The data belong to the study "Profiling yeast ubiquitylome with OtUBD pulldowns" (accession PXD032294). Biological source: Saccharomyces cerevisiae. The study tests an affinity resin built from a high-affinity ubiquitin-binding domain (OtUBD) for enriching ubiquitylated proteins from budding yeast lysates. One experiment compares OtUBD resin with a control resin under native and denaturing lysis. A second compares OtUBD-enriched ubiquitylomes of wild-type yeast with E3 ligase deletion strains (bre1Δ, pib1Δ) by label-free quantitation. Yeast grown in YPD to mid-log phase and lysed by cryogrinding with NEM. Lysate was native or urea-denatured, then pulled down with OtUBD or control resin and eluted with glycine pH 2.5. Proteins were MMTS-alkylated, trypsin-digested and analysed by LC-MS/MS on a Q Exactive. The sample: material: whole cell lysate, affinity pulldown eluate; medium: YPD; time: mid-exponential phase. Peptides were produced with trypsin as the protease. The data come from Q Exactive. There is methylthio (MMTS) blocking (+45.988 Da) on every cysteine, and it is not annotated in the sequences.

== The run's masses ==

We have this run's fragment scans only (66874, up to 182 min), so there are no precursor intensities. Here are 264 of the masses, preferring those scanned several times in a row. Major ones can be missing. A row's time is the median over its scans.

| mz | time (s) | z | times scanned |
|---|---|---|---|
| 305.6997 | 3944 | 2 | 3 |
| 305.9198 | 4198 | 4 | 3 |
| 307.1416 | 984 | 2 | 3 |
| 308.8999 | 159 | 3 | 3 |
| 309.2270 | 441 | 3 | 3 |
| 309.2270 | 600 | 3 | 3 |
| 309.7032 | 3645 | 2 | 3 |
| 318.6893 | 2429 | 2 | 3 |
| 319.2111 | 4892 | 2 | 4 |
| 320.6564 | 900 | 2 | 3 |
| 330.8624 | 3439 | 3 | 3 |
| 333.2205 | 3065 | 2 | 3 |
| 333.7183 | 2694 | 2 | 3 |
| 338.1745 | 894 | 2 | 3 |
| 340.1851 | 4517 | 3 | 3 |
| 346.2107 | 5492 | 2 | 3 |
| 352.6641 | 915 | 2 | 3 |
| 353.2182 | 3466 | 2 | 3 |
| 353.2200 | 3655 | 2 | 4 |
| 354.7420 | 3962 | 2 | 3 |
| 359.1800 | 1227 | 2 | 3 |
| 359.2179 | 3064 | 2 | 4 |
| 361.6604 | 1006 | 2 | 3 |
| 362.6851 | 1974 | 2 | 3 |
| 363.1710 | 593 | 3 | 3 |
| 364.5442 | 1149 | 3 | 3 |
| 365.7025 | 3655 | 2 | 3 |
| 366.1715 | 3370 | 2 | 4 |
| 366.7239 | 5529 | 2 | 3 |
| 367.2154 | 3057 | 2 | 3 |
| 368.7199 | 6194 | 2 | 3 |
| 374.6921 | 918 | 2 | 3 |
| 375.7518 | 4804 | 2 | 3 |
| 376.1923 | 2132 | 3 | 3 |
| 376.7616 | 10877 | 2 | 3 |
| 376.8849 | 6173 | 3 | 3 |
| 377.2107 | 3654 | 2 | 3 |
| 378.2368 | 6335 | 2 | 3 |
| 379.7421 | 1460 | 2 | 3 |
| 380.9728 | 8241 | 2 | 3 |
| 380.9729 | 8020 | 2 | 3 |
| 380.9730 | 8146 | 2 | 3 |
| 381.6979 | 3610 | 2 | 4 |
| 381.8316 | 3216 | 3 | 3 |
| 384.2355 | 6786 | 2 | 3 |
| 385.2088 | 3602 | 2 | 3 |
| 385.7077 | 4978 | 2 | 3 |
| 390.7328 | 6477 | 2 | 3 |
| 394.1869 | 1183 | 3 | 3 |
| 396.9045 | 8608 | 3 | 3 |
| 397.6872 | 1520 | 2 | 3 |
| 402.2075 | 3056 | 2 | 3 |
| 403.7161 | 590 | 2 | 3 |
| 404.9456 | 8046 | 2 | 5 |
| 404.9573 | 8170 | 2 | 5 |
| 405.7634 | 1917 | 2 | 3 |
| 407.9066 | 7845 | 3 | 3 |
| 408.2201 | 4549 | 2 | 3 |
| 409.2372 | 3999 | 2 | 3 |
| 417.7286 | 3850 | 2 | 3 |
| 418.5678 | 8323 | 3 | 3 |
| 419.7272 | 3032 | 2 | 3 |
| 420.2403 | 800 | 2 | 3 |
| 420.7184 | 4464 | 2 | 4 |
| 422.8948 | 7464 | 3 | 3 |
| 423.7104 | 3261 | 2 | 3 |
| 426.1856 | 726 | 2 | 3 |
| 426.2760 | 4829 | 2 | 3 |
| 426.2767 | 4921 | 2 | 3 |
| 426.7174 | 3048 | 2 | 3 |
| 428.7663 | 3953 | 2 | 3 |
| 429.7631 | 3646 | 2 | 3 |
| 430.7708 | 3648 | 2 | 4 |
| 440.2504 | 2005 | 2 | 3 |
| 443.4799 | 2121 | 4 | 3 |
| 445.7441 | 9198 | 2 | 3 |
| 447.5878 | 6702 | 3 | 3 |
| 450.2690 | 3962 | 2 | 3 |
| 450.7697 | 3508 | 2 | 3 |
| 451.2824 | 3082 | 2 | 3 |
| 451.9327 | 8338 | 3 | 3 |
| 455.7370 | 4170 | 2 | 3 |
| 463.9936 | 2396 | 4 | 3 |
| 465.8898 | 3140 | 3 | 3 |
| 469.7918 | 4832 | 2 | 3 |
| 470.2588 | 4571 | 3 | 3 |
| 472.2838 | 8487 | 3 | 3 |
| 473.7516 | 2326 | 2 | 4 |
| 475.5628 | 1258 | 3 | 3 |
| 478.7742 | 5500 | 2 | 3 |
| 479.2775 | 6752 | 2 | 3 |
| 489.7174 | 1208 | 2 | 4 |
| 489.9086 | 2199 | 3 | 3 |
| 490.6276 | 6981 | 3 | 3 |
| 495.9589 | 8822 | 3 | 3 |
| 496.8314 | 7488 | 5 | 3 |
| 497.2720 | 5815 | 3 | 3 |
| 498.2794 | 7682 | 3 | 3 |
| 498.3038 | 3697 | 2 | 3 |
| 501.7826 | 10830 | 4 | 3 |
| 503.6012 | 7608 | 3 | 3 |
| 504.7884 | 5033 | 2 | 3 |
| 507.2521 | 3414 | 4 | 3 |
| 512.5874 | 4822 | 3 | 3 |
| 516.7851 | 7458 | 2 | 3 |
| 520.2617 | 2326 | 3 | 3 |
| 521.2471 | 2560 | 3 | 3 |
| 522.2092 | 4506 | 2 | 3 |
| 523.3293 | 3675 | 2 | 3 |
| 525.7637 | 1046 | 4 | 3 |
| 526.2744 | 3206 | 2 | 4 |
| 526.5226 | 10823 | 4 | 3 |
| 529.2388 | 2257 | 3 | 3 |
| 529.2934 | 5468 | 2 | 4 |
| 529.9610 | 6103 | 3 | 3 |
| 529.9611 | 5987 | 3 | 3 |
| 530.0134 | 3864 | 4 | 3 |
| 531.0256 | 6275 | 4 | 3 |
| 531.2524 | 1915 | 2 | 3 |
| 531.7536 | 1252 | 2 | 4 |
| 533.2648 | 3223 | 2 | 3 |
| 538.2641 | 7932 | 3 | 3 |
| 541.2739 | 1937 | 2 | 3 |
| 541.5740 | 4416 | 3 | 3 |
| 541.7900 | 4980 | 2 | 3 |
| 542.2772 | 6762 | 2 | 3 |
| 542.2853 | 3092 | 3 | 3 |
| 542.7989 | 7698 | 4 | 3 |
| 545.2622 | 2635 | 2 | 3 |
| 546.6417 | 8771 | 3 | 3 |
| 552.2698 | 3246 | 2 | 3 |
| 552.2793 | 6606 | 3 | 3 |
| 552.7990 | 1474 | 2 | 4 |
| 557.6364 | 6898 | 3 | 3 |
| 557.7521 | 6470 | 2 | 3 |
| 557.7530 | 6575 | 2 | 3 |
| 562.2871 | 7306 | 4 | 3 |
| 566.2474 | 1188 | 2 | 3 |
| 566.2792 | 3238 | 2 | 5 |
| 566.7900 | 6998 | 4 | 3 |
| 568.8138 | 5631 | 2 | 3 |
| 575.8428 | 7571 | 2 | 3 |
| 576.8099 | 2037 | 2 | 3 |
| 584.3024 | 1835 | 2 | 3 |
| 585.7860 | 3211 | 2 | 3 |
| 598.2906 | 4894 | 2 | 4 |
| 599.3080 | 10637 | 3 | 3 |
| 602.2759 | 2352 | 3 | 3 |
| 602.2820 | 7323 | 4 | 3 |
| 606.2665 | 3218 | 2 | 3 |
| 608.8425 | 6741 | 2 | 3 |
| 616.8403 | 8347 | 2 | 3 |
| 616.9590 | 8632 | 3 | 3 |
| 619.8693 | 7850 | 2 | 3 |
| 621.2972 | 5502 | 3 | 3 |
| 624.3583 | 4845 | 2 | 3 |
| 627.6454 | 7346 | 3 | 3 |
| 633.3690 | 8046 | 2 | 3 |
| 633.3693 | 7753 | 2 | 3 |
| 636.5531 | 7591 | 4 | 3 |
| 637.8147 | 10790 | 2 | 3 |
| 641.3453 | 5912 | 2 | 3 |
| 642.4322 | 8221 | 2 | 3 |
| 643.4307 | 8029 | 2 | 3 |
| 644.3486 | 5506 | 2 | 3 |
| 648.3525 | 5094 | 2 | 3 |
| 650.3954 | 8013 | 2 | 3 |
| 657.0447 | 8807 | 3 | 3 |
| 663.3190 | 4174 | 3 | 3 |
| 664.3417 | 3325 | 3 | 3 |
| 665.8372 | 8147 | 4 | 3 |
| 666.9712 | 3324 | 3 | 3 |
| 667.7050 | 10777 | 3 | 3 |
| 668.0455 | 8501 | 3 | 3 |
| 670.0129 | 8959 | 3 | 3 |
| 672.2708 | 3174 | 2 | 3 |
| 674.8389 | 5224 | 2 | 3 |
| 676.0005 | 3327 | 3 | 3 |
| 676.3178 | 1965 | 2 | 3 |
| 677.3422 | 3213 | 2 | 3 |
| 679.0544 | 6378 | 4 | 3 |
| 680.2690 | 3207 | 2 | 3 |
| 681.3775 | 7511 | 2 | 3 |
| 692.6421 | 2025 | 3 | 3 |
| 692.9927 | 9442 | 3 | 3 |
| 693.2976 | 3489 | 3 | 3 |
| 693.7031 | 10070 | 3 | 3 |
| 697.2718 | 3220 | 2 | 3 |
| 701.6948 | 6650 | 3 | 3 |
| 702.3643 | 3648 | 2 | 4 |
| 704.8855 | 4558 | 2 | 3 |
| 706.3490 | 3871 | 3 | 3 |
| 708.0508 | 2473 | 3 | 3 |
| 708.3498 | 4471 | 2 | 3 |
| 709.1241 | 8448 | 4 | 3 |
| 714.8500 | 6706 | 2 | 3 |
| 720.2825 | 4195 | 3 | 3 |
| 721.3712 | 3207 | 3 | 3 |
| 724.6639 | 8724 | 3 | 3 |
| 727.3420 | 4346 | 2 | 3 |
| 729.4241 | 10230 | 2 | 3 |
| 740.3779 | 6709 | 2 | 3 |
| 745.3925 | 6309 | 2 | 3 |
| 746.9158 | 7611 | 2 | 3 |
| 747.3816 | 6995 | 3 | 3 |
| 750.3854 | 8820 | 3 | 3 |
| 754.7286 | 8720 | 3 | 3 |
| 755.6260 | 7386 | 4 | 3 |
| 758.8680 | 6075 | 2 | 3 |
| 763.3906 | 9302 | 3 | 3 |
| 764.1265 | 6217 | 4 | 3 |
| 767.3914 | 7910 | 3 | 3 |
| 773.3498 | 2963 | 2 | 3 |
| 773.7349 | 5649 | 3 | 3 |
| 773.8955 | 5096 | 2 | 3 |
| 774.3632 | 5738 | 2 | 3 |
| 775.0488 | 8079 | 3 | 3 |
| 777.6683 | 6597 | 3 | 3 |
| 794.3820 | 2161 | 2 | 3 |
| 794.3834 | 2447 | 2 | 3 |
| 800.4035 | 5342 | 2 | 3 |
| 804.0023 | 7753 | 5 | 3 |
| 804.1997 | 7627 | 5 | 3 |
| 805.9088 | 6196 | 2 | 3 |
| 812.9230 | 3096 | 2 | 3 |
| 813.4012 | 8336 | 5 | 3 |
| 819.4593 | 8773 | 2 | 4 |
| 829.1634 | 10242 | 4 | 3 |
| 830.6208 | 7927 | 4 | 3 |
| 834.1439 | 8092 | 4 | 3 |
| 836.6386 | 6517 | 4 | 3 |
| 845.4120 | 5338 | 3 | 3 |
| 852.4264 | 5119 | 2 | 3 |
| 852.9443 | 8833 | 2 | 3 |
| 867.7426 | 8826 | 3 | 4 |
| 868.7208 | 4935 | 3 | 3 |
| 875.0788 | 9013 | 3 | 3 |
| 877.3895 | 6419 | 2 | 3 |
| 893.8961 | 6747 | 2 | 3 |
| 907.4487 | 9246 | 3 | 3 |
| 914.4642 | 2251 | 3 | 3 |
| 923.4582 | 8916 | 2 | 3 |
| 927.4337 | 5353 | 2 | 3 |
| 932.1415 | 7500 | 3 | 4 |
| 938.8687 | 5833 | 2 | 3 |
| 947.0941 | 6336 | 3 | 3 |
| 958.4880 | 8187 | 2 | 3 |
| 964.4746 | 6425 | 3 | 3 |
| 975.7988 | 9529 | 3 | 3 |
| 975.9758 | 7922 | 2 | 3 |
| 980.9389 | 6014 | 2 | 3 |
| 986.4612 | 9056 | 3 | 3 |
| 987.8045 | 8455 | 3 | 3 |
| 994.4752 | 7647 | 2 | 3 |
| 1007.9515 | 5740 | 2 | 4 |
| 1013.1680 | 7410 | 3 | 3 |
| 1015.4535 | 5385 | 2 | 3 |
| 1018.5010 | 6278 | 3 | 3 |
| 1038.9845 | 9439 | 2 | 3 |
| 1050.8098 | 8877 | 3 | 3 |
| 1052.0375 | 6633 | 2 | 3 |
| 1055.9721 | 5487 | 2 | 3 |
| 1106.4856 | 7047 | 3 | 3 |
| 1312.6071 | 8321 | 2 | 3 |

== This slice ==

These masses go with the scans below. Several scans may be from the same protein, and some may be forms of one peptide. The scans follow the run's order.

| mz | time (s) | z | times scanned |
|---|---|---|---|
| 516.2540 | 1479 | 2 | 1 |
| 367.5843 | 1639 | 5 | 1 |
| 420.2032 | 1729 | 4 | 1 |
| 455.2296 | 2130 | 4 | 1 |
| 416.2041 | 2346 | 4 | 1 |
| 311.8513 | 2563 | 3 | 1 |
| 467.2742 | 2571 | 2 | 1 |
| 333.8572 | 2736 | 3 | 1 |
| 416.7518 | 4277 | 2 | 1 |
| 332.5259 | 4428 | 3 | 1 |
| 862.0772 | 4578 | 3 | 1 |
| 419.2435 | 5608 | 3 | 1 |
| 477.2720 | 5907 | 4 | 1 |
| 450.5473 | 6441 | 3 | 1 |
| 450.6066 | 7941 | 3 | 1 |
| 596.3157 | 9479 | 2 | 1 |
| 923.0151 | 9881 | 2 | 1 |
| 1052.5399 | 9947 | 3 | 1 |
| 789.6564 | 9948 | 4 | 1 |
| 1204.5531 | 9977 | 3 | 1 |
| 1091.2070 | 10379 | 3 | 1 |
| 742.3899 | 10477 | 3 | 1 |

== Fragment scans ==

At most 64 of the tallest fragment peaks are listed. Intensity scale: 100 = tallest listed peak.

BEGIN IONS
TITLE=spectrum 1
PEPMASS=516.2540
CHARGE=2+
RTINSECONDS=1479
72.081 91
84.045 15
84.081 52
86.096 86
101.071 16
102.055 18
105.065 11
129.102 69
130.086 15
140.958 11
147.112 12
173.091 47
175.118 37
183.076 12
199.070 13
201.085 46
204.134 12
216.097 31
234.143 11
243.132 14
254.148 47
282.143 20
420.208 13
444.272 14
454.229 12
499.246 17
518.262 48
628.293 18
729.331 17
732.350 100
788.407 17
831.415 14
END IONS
Potential peptides:
1) EAVSQPSEGK (high)
From: BEM1-interacting protein 1 (BOI1, P38041)
Annotation:
y1+ 147.112
y2+ 204.134
y4+ 420.208
y7+ 732.350
y8+ 831.415
b2+ 201.085
y1-H2O+ 129.102
y1-NH3+ 130.086
y5-H2O+ 499.246
y6-NH3+ 628.293
b2-H2O+ 183.076
b3-H2O+ 282.143
a1+ 102.055
a2+ 173.091
SQ internal 216.097
Imm-V 72.081
Imm-E-H2O 84.045
Imm-K-NH3 84.081
Imm-Q 101.071

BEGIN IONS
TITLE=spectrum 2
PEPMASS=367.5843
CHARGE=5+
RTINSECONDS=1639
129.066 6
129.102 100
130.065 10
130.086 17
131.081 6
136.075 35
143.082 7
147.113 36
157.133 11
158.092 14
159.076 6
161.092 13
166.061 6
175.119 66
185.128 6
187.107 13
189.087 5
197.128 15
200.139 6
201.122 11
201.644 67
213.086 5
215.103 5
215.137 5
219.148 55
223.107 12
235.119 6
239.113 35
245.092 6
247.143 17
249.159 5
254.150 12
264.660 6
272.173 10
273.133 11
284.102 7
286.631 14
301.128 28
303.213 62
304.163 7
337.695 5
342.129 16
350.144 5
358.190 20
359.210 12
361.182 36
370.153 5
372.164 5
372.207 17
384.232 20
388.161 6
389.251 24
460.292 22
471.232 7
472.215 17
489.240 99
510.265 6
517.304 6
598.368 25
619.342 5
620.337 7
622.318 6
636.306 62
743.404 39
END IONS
Potential peptides:
1) SYHAASQM[Oxidation]AKPEDVKR (fairly high)
From: T-complex protein 1 subunit alpha (TCP1, P12612)
Annotation:
y1+ 175.119
y2+ 303.213
y3++ 201.644
y4+ 517.304
y6+ 743.404
y6++ 372.207
b3+ 388.161
y1-NH3+ 158.092
b3-H2O+ 370.153
a2+ 223.107
PED internal 342.129
YHA internal 372.164
Imm-Y 136.075

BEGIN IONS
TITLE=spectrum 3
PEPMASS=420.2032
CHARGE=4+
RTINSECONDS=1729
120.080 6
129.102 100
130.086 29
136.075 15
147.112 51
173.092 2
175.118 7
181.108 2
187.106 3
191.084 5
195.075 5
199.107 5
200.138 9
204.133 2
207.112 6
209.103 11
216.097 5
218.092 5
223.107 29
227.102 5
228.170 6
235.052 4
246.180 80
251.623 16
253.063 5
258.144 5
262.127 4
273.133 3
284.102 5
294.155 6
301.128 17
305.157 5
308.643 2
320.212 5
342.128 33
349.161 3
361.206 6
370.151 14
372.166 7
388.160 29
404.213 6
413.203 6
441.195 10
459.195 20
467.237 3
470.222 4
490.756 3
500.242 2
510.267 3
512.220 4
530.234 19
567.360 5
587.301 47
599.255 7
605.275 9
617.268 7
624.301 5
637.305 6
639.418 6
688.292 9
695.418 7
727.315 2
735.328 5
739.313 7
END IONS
Compared with scan 2, this peptide measures about 156.10 Da lighter. Shared peaks include scan 2's b3+. Shifted by that mass, divided by the ion's charge: scan 2's y2+ to 147.112 (y1+ here), y4+ to 361.206 (y3+ here), y6+ to 587.301 (y5+ here), y6++ to 294.155 (y5++ here).
Potential peptides:
1) SYHAASQM[Oxidation]AKPEDVK (high)
From: T-complex protein 1 subunit alpha (TCP1, P12612)
Annotation:
y1+ 147.112
y2+ 246.180
y3+ 361.206
y3++ 181.108
y5+ 587.301
y5++ 294.155
y8++ 467.237
b3+ 388.160
b4+ 459.195
b5+ 530.234
b6+ 617.268
y1-H2O+ 129.102
y1-NH3+ 130.086
y2-H2O+ 228.170
y12-NH3++ 637.305
b3-H2O+ 370.151
b5-H2O+ 512.220
b6-H2O+ 599.255
b7-H2O+ 727.315
a2+ 223.107
PE-CO internal 199.107
AK internal 200.138
HA internal 209.103
SQ internal 216.097
PE internal 227.102
YH-CO internal 273.133
YH internal 301.128
PED internal 342.128
YHA internal 372.166
PEDV internal 441.195
KPED internal 470.222
Imm-Y 136.075

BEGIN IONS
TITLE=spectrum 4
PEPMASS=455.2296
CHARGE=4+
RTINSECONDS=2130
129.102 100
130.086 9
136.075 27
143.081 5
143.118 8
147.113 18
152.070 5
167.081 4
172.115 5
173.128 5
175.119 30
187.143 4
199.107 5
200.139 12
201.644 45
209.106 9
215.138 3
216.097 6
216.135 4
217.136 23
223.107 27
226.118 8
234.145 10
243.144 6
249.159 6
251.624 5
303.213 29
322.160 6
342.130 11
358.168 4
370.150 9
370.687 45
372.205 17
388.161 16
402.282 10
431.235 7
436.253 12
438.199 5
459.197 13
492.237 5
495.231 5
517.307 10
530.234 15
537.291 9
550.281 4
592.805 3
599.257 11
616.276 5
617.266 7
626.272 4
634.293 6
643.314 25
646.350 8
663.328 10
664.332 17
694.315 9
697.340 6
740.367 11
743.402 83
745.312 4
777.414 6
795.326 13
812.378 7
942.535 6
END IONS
Against scan 2, the neutral mass is about 16.00 Da lighter. Recurring here: that scan's b3+, y1+, y2+, y3++, y4+, y6+ and y6++.
Potential peptides:
1) SYHAASQMAKPEDVKR (high)
From: T-complex protein 1 subunit alpha (TCP1, P12612)
Annotation:
y1+ 175.119
y2+ 303.213
y3+ 402.282
y3++ 201.644
y4+ 517.307
y5+ 646.350
y6+ 743.402
y6++ 372.205
y7++ 436.253
y8+ 942.535
y9++ 537.291
b3+ 388.161
b4+ 459.197
b5+ 530.234
b6+ 617.266
y10-NH3++ 592.805
b3-H2O+ 370.150
b6-H2O+ 599.257
a2+ 223.107
AA internal 143.081
AK internal 200.139
SQ internal 216.097
PED internal 342.130
AASQ internal 358.168
Imm-Y 136.075

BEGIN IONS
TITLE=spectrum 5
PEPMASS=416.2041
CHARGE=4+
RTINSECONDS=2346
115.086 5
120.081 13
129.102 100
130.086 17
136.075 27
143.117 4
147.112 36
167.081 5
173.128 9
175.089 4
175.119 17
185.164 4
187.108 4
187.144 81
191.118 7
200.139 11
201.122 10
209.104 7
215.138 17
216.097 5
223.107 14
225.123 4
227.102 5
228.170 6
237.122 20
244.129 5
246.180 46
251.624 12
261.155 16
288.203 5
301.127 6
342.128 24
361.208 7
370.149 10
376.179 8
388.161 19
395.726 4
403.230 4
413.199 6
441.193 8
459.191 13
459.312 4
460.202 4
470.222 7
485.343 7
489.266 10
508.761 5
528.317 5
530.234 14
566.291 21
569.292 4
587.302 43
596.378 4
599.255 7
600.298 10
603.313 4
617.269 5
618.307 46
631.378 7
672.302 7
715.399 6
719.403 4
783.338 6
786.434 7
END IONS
Against scan 3, this peptide measures about 16.00 Da lighter. The peaks in common include scan 3's b3+, b5+, b6+, y1+, y2+, y3+ and y5+.
Potential peptides:
1) SYHAASQMAKPEDVK (high)
From: T-complex protein 1 subunit alpha (TCP1, P12612)
Annotation:
y1+ 147.112
y2+ 246.180
y3+ 361.208
y5+ 587.302
y6+ 715.399
y7+ 786.434
b3+ 388.161
b5+ 530.234
b6+ 617.269
y1-H2O+ 129.102
y1-NH3+ 130.086
y2-H2O+ 228.170
y5-H2O+ 569.292
b3-H2O+ 370.149
b6-H2O+ 599.255
a2+ 223.107
PED internal 342.128
KPED internal 470.222
Imm-Y 136.075

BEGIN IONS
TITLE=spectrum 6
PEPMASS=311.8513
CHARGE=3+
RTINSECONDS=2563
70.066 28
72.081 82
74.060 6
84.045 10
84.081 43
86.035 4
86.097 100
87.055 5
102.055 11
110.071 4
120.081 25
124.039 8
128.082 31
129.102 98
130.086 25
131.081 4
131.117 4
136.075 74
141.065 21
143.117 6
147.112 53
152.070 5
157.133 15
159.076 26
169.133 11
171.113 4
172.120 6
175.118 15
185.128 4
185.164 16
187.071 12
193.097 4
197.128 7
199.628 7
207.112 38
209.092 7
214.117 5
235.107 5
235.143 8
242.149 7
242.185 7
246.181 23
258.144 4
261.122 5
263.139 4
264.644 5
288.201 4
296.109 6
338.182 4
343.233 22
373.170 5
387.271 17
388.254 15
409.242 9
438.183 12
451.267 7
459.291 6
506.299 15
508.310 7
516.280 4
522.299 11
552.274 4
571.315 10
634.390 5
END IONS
Potential peptides:
1) GEIKYPVK (high)
From: T-complex protein 1 subunit alpha (TCP1, P12612)
Annotation:
y1+ 147.112
y1++ 74.060
y2+ 246.181
y3+ 343.233
y3++ 172.120
y4+ 506.299
y5+ 634.390
b2+ 187.071
y1-H2O+ 129.102
y1-NH3+ 130.086
a2+ 159.076
PV-CO internal 169.133
PV internal 197.128
IK internal 242.185
YP internal 261.122
Imm-P 70.066
Imm-V 72.081
Imm-E-H2O 84.045
Imm-K-NH3 84.081
Imm-L/I 86.097
Imm-E 102.055
Imm-Y 136.075

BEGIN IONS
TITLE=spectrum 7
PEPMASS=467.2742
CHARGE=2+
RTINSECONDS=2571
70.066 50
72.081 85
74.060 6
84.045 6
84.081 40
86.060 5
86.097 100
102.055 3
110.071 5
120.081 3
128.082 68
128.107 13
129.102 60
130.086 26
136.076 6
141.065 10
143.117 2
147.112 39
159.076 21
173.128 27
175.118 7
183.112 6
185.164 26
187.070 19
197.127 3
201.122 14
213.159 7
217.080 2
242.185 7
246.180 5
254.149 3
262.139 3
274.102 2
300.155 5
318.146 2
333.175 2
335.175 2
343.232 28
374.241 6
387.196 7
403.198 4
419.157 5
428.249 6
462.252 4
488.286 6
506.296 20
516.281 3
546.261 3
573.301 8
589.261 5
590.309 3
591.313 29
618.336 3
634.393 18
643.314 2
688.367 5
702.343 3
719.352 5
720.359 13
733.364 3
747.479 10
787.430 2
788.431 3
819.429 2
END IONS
The same neutral mass as scan 6, in a different charge state and at about the same time. Recurring here: that scan's b2+, y1+, y2+, y3+, y4+ and y5+.
Potential peptides:
1) GEIKYPVK (high)
From: T-complex protein 1 subunit alpha (TCP1, P12612)
Annotation:
y1+ 147.112
y2+ 246.180
y3+ 343.232
y4+ 506.296
y5+ 634.393
y6+ 747.479
y6++ 374.241
b2+ 187.070
b3+ 300.155
b4+ 428.249
b5+ 591.313
b6+ 688.367
b7+ 787.430
y1-H2O+ 129.102
y1-NH3+ 130.086
y4-H2O+ 488.286
b5-H2O+ 573.301
a2+ 159.076
PV internal 197.127
IK internal 242.185
Imm-P 70.066
Imm-V 72.081
Imm-E-H2O 84.045
Imm-K-NH3 84.081
Imm-L/I 86.097
Imm-E 102.055
Imm-Y 136.076

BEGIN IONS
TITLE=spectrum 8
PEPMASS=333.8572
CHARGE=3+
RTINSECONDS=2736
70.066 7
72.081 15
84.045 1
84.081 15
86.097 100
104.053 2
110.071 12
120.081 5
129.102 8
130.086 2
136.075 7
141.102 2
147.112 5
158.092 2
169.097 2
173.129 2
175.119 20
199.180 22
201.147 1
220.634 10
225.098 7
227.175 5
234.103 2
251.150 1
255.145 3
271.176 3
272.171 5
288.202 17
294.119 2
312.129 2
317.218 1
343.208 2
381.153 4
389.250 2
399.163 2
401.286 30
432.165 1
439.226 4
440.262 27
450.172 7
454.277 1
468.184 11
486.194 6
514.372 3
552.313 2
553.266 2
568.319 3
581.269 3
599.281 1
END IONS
Potential peptides:
1) HSSSSIILR (high)
From: T-complex protein 1 subunit alpha (TCP1, P12612)
Annotation:
y1+ 175.119
y2+ 288.202
y3+ 401.286
y3++ 201.147
y4+ 514.372
b2+ 225.098
b3+ 312.129
b4+ 399.163
b5+ 486.194
b6+ 599.281
y1-NH3+ 158.092
y2-NH3+ 271.176
b3-H2O+ 294.119
b4-H2O+ 381.153
b5-H2O+ 468.184
b6-H2O+ 581.269
II-CO internal 199.180
II internal 227.175
Imm-L/I 86.097
Imm-H 110.071

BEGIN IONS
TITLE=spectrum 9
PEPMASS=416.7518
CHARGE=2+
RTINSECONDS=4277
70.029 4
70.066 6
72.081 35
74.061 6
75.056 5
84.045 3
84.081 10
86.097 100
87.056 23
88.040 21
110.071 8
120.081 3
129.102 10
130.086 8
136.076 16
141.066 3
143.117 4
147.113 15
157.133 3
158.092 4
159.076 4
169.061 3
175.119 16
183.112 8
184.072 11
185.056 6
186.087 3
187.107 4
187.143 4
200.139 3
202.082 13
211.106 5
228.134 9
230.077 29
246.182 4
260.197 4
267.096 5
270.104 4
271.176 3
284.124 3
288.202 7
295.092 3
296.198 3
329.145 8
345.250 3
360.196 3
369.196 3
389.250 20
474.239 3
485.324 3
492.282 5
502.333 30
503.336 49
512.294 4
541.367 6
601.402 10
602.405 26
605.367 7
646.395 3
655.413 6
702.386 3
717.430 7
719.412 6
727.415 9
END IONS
Potential peptides:
1) LNIM[Oxidation]VVK (high)
From: T-complex protein 1 subunit delta (CCT4, P39078)
Annotation:
y1+ 147.113
y2+ 246.182
y3+ 345.250
y4+ 492.282
y5+ 605.367
y6+ 719.412
b2+ 228.134
y1-H2O+ 129.102
y1-NH3+ 130.086
y5-CH4SO+ 541.367
y6-CH4SO+ 655.413
y6-NH3+ 702.386
b2-NH3+ 211.106
a2+ 200.139
IM[Oxidation]V internal 360.196
NIM[Oxidation]V internal 474.239
Imm-V 72.081
Imm-K-NH3 84.081
Imm-L/I 86.097
Imm-N 87.056

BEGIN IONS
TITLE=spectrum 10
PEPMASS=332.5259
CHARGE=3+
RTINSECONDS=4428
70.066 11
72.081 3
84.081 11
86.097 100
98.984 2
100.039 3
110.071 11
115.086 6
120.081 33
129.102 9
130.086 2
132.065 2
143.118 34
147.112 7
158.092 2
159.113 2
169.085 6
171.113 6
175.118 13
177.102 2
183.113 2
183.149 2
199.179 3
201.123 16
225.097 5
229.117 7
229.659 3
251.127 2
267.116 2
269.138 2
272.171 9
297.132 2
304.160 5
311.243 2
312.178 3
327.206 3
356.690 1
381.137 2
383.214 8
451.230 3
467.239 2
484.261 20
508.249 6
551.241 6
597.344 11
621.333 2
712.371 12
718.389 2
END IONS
Potential peptides:
1) GLIDITAHR (high)
From: BEM1-interacting protein 1 (BOI1, P38041) (or a close relative)
Annotation:
y1+ 175.118
y2+ 312.178
y3+ 383.214
y4+ 484.261
y5+ 597.344
y6+ 712.371
y6++ 356.690
b2+ 171.113
y1-NH3+ 158.092
y4-NH3+ 467.239
a2+ 143.118
ID-CO internal 201.123
ID internal 229.117
Imm-L/I 86.097
Imm-H 110.071

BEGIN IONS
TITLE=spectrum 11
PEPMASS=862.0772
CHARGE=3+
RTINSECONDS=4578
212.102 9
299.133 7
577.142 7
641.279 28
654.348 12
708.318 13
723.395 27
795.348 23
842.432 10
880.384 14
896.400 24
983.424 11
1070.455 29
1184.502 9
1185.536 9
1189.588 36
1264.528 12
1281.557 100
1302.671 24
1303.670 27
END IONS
Potential peptides:
1) NKNPTVYSN[Deamidated]GLIPNSSTSSDNSTGK selected as M+1 (medium)
2) N[Deamidated]KNPTVYSNGLIPNSSTSSDNSTGK selected as M+1 (very low)
From: BEM1-interacting protein 1 (BOI1, P38041)
Annotation under the best match:
y7+ 708.318
y8+ 795.348
y9+ 896.400
y10+ 983.424
y11+ 1070.455
y12+ 1184.502
y13+ 1281.557
y13++ 641.279
b6+ 654.348
b11+ 1189.588
b12+ 1302.671
y13-NH3+ 1264.528
NP internal 212.102
PNS internal 299.133
b12+ isotope 1303.670

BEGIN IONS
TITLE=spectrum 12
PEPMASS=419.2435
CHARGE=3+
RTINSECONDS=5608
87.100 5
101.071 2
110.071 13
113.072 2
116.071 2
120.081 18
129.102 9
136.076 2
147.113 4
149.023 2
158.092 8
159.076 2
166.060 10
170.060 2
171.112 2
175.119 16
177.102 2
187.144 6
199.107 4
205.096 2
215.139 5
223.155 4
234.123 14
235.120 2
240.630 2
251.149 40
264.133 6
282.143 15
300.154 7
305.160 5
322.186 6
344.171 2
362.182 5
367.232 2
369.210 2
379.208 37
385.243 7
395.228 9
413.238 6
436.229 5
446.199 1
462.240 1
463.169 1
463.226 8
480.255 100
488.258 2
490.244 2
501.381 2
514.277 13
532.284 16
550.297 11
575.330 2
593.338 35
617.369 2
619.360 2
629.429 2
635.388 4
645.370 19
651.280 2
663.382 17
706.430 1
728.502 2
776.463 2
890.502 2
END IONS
Potential peptides:
1) IHPTTIITGFR (high)
From: T-complex protein 1 subunit alpha (TCP1, P12612)
Annotation:
y1+ 175.119
y2+ 322.186
y3+ 379.208
y4+ 480.255
y4++ 240.630
y5+ 593.338
b2+ 251.149
b5+ 550.297
b6+ 663.382
b7+ 776.463
y1-NH3+ 158.092
y2-NH3+ 305.160
y3-NH3+ 362.182
y4-H2O+ 462.240
y4-NH3+ 463.226
y5-H2O+ 575.330
y8-H2O+ 890.502
b5-H2O+ 532.284
b6-H2O+ 645.370
a2+ 223.155
a6+ 635.388
parent-H2O+++ 413.238
TG internal 159.076
PT-CO internal 171.112
GF-CO internal 177.102
TI-CO internal 187.144
PT internal 199.107
GF internal 205.096
TI internal 215.139
HP internal 235.120
PTT-H2O internal 282.143
PTT internal 300.154
IITG internal 385.243
Imm-H 110.071
Imm-F 120.081

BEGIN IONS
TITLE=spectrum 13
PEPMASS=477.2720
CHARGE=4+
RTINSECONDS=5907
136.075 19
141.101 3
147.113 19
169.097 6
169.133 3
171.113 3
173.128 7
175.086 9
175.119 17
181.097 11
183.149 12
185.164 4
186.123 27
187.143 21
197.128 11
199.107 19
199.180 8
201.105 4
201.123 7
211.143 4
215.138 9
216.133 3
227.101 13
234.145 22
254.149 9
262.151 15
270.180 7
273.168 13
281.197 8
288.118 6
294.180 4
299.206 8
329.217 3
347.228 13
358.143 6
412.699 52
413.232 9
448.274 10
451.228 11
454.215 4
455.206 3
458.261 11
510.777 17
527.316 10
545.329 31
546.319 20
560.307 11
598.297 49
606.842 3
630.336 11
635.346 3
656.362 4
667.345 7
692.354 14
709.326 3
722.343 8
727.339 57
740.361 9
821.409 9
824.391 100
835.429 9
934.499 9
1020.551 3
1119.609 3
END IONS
Potential peptides:
1) GKIVDEIHAGVLEPTISK (high)
From: T-complex protein 1 subunit alpha (TCP1, P12612)
Annotation:
y1+ 147.113
y2+ 234.145
y3+ 347.228
y4+ 448.274
y5+ 545.329
y5++ 273.168
b2+ 186.123
b3+ 299.206
b10+ 1020.551
b10++ 510.777
b11+ 1119.609
b11++ 560.307
y2-H2O+ 216.133
y3-H2O+ 329.217
y5-H2O+ 527.316
y6-H2O+ 656.362
b2-NH3+ 169.097
b3-H2O+ 281.197
b3-H2O++ 141.101
GVL internal 270.180
EIHA internal 451.228

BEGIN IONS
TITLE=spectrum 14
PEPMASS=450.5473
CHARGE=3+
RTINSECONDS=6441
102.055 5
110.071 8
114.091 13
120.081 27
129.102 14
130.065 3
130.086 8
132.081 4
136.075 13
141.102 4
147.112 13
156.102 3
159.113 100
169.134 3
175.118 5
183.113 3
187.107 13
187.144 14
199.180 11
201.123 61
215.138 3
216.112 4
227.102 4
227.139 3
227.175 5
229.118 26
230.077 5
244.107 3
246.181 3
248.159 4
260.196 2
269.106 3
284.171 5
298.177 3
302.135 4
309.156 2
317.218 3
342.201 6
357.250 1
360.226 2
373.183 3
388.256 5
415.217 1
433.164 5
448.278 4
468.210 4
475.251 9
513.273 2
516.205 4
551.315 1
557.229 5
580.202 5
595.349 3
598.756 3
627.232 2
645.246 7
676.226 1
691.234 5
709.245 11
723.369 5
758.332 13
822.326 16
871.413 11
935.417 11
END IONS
Potential peptides:
1) SVDILLEM[Oxidation]CHK (high)
From: T-complex protein 1 subunit delta (CCT4, P39078)
Annotation:
y1+ 147.112
y2+ 284.171
y3+ 433.164
y4+ 580.202
y5+ 709.245
y6+ 822.326
y7+ 935.417
y7++ 468.210
b2+ 187.107
b3+ 302.135
b4+ 415.217
y1-H2O+ 129.102
y1-NH3+ 130.086
y4-CH4SO+ 516.205
y5-CH4SO+ 645.246
y5-H2O+ 691.234
y6-CH4SO+ 758.332
y7-CH4SO+ 871.413
a2+ 159.113
DIL internal 342.201
Imm-E 102.055
Imm-H 110.071

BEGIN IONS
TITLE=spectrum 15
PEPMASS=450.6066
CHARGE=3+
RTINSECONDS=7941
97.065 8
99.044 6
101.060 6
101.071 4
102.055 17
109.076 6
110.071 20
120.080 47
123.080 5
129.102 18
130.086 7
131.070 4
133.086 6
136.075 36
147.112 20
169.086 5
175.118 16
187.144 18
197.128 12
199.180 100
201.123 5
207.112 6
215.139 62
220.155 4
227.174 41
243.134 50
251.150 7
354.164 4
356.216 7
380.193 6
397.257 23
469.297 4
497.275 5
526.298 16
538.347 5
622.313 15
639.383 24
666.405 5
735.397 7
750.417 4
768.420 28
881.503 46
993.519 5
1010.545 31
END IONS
Potential peptides:
1) ILLELELEHLK (high)
From: BEM1-interacting protein 1 (BOI1, P38041)
Annotation:
y1+ 147.112
y3+ 397.257
y4+ 526.298
y5+ 639.383
y6+ 768.420
y7+ 881.503
y8+ 1010.545
b2+ 227.174
b4+ 469.297
y1-H2O+ 129.102
y1-NH3+ 130.086
y6-H2O+ 750.417
y8-NH3+ 993.519
a2+ 199.180
LE-CO internal 215.139
LE internal 243.134
HL internal 251.150
LLE internal 356.216
LEH internal 380.193
Imm-E 102.055
Imm-H 110.071

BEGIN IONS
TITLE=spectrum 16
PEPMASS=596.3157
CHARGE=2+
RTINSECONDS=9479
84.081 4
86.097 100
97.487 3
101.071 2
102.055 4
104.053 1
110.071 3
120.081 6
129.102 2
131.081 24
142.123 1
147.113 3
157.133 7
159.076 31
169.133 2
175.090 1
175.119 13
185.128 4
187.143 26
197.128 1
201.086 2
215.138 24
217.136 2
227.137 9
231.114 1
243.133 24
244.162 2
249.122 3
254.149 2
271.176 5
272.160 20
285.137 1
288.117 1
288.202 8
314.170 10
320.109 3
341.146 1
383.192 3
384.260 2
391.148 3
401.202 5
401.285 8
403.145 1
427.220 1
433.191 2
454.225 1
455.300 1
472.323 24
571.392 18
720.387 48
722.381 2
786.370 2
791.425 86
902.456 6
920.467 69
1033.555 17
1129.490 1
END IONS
Potential peptides:
1) SALEACVAILR (high)
From: T-complex protein 1 subunit alpha (TCP1, P12612)
Annotation:
y1+ 175.119
y2+ 288.202
y3+ 401.285
y4+ 472.323
y5+ 571.392
y6+ 720.387
y7+ 791.425
y8+ 920.467
y9+ 1033.555
b2+ 159.076
b3+ 272.160
b4+ 401.202
y2-NH3+ 271.176
y3-NH3+ 384.260
y4-NH3+ 455.300
y8-H2O+ 902.456
b3-H2O+ 254.149
b4-H2O+ 383.192
b5-H2O+ 454.225
a2+ 131.081
a3+ 244.162
AL-CO internal 157.133
AL internal 185.128
EA internal 201.086
LE-CO internal 215.138
LE internal 243.133
ALE internal 314.170
ACV internal 320.109
ACVA internal 391.148
CVAI internal 433.191
Imm-L/I 86.097
Imm-E 102.055

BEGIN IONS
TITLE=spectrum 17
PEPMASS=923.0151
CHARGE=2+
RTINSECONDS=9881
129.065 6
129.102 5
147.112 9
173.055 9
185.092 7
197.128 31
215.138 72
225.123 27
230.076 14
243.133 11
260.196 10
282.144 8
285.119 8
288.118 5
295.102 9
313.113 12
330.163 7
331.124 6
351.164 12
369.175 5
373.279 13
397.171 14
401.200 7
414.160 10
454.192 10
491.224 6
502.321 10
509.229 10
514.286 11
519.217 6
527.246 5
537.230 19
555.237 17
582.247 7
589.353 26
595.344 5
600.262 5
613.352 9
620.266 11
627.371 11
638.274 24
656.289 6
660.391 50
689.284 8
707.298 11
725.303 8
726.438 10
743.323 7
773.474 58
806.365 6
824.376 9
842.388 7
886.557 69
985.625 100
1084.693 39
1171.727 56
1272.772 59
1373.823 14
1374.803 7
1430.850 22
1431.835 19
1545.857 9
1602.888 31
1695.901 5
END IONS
Potential peptides:
1) EIGDGTTSVVIIASELLK (high)
From: T-complex protein 1 subunit alpha (TCP1, P12612)
Annotation:
y1+ 147.112
y2+ 260.196
y3+ 373.279
y4+ 502.321
y5+ 589.353
y6+ 660.391
y7+ 773.474
y8+ 886.557
y9+ 985.625
y10+ 1084.693
y11+ 1171.727
y12+ 1272.772
y13+ 1373.823
y14+ 1430.850
y15+ 1545.857
y16+ 1602.888
b2+ 243.133
y1-H2O+ 129.102
b2-H2O+ 225.123
b3-H2O+ 282.144
b4-H2O+ 397.171
b5-H2O+ 454.192
b6-H2O+ 555.237
b7-H2O+ 656.289
b8-H2O+ 743.323
b9-H2O+ 842.388
a2+ 215.138
GD internal 173.055
GDG internal 230.076
ASE internal 288.118
SEL internal 330.163
GDGT internal 331.124
IASE internal 401.200

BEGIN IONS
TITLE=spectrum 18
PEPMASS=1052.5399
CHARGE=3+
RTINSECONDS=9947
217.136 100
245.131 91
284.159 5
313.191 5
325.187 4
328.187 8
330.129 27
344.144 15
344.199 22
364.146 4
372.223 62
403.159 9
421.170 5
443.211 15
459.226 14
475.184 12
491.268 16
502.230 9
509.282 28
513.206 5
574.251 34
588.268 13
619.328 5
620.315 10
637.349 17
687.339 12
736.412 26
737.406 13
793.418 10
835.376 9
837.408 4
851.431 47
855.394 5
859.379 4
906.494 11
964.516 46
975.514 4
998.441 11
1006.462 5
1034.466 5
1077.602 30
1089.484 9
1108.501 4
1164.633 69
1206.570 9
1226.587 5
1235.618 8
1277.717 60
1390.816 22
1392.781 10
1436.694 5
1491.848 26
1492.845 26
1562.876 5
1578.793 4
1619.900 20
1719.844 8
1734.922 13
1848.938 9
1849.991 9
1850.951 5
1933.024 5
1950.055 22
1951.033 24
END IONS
Potential peptides:
1) MLVDDIGDFTVTNDGATILSLLDVQHPAGK (high)
From: T-complex protein 1 subunit alpha (TCP1, P12612)
Annotation:
y4+ 372.223
y5+ 509.282
y6+ 637.349
y7+ 736.412
y8+ 851.431
y9+ 964.516
y10+ 1077.602
y11+ 1164.633
y12+ 1277.717
y13+ 1390.816
y14+ 1491.848
y15+ 1562.876
y16+ 1619.900
y17+ 1734.922
y19++ 975.514
b2+ 245.131
b3+ 344.199
b4+ 459.226
b5+ 574.251
b6+ 687.339
b8+ 859.379
b9+ 1006.462
b11+ 1206.570
y6-NH3+ 620.315
y19-NH3+ 1933.024
b10-H2O+ 1089.484
a2+ 217.136
LVD internal 328.187
VDD internal 330.129
DDI internal 344.144
DFT internal 364.146
GDFT internal 421.170
LVDD internal 443.211
y14+ isotope 1492.845

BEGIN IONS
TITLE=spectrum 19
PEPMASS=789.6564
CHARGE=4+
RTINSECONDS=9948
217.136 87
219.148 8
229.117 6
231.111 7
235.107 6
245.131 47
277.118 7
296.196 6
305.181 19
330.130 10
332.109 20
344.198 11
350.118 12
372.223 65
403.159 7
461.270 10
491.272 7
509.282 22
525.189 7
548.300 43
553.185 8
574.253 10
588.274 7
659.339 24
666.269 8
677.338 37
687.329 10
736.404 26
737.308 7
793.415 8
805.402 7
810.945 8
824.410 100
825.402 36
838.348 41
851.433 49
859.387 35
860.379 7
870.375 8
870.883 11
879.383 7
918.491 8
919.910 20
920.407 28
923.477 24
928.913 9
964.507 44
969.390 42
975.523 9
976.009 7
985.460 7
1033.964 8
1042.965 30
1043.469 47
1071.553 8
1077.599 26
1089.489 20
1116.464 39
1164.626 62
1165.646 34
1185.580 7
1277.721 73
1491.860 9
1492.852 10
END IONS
Same neutral mass as scan 18, at another charge and at about the same time. Shared peaks include that scan's y7+, y8+, y9+, y10+, y11+, y12+, y14+ and y19++.
Potential peptides:
1) MLVDDIGDFTVTNDGATILSLLDVQHPAGK (high)
From: T-complex protein 1 subunit alpha (TCP1, P12612)
Annotation:
y4+ 372.223
y5+ 509.282
y7+ 736.404
y8+ 851.433
y9+ 964.507
y10+ 1077.599
y11+ 1164.626
y12+ 1277.721
y14+ 1491.860
y19++ 975.523
b2+ 245.131
b3+ 344.198
b5+ 574.253
b6+ 687.329
b8+ 859.387
b10-H2O+ 1089.489
a2+ 217.136
a6+ 659.339
DI internal 229.117
VDD internal 330.130
y14+ isotope 1492.852

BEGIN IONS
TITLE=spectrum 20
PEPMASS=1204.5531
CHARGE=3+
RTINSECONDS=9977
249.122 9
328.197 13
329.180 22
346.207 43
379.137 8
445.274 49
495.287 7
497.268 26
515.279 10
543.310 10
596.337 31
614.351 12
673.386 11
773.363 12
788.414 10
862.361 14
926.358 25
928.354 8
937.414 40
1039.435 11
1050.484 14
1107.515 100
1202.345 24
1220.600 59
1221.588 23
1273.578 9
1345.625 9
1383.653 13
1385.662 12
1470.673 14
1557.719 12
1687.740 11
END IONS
Potential peptides:
1) ATGATLVSSMSNLEGEETFESSYLGLCDEVVQAK (fairly high)
From: T-complex protein 1 subunit alpha (TCP1, P12612)
Annotation:
y3+ 346.207
y4+ 445.274
y6+ 673.386
y8+ 937.414
y9+ 1050.484
y10+ 1107.515
y11+ 1220.600
y12+ 1383.653
y13+ 1470.673
y14+ 1557.719
b6+ 515.279
b7+ 614.351
b9+ 788.414
y3-NH3+ 329.180
y6-H2O++ 328.197
b6-H2O+ 497.268
b7-H2O+ 596.337
b14-NH3+ 1345.625
TF internal 249.122

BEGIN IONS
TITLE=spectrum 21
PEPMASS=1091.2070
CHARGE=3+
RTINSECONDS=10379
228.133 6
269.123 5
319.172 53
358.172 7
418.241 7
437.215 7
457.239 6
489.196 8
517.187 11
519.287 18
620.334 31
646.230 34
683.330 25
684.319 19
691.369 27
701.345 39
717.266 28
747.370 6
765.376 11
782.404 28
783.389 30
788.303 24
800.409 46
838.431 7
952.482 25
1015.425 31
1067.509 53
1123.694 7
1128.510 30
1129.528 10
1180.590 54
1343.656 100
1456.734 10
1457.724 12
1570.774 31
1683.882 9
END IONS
Potential peptides:
1) TLESGNVVPGGGCVEAALNIYLDNFATTVGSR selected as M+1 (fairly high)
From: T-complex protein 1 subunit alpha (TCP1, P12612)
Annotation:
y3+ 319.172
y4+ 418.241
y5+ 519.287
y6+ 620.334
y7+ 691.369
y8+ 838.431
y9+ 952.482
y10+ 1067.509
y11+ 1180.590
y12+ 1343.656
y13+ 1456.734
y14+ 1570.774
y15+ 1683.882
b7+ 701.345
b8+ 800.409
b7-H2O+ 683.330
b7-NH3+ 684.319
b8-H2O+ 782.404
b8-NH3+ 783.389
LN internal 228.133
PGGG internal 269.123
SGNV internal 358.172
PGGGCV internal 517.187

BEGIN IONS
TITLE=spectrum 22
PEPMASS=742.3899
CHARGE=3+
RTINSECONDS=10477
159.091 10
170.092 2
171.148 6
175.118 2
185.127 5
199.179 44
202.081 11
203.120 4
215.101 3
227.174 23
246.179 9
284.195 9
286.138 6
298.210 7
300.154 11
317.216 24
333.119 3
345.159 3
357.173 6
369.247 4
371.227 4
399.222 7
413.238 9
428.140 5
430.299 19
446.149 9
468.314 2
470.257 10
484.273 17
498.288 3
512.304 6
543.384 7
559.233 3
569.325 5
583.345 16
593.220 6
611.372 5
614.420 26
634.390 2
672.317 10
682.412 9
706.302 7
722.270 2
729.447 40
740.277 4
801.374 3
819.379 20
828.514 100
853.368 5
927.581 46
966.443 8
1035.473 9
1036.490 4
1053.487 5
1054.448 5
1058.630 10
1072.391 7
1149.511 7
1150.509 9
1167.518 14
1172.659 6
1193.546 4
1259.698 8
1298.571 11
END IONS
Potential peptides:
1) IIGADSDFFSNMVVDALLAVK (high)
From: T-complex protein 1 subunit alpha (TCP1, P12612)
Annotation:
y2+ 246.179
y3+ 317.216
y4+ 430.299
y5+ 543.384
y6+ 614.420
y7+ 729.447
y8+ 828.514
y9+ 927.581
y10+ 1058.630
y11+ 1172.659
y12+ 1259.698
b2+ 227.174
b3+ 284.195
b5+ 470.257
b7+ 672.317
b8+ 819.379
b9+ 966.443
b10+ 1053.487
b11+ 1167.518
b12+ 1298.571
b8-H2O+ 801.374
b10-H2O+ 1035.473
b11-H2O+ 1149.511
b11-NH3+ 1150.509
a2+ 199.179
AL internal 185.127
SN internal 202.081
VD internal 215.101
VDA internal 286.138
ALL internal 298.210
DAL internal 300.154
SNM internal 333.119
NMV internal 345.159
IGAD internal 357.173
ALLA internal 369.247
VDAL internal 399.222
DALL internal 413.238

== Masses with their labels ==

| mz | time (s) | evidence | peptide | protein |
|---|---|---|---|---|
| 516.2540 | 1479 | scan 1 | EAVSQPSEGK | BOI1 |
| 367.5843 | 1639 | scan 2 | SYHAASQM[Oxidation]AKPEDVKR | TCP1 |
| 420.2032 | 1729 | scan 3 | SYHAASQM[Oxidation]AKPEDVK | TCP1 |
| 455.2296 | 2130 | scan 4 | SYHAASQMAKPEDVKR | TCP1 |
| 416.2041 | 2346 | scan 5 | SYHAASQMAKPEDVK | TCP1 |
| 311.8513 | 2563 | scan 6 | GEIKYPVK | TCP1 |
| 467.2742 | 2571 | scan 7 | GEIKYPVK | TCP1 |
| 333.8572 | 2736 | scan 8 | HSSSSIILR | TCP1 |
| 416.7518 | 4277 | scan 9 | LNIM[Oxidation]VVK | CCT4 |
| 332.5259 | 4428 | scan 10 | GLIDITAHR | BOI1 (or a close relative) |
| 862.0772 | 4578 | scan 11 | NKNPTVYSN[Deamidated]GLIPNSSTSSDNSTGK selected as M+1 (uncertain) | BOI1 |
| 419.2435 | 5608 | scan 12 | IHPTTIITGFR | TCP1 |
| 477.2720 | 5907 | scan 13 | GKIVDEIHAGVLEPTISK | TCP1 |
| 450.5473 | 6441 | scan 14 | SVDILLEM[Oxidation]CHK | CCT4 |
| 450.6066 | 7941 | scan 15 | ILLELELEHLK | BOI1 |
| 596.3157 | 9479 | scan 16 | SALEACVAILR | TCP1 |
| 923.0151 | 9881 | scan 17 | EIGDGTTSVVIIASELLK | TCP1 |
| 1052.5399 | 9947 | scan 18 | MLVDDIGDFTVTNDGATILSLLDVQHPAGK | TCP1 |
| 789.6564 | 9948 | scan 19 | MLVDDIGDFTVTNDGATILSLLDVQHPAGK | TCP1 |
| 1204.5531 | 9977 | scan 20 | ATGATLVSSMSNLEGEETFESSYLGLCDEVVQAK | TCP1 |
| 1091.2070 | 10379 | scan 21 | TLESGNVVPGGGCVEAALNIYLDNFATTVGSR selected as M+1 | TCP1 |
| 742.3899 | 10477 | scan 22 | IIGADSDFFSNMVVDALLAVK | TCP1 |

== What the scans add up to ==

- Scans 1, 10, 11 and 15: 4 peptides of BEM1-interacting protein 1 (BOI1, P38041). These scans cover residues 259-269, 436-460, 678-687 and 819-827 of its 980 residues. 1 of the peptides could also come from a close relative.
- Scans 2, 3, 4, 5, 6, 7, 8, 12, 13, 16, 17, 18, 19, 20, 21 and 22: 12 peptides of T-complex protein 1 subunit alpha (TCP1, P12612). These scans cover residues 52-81, 93-110, 120-130, 168-188, 194-201, 332-365, 380-388, 412-443, 479-494, 507-524 and 530-540 of its 559 residues.
- Scans 9 and 14: 2 peptides of T-complex protein 1 subunit delta (CCT4, P39078). These scans cover residues 131-141 and 308-314 of its 528 residues.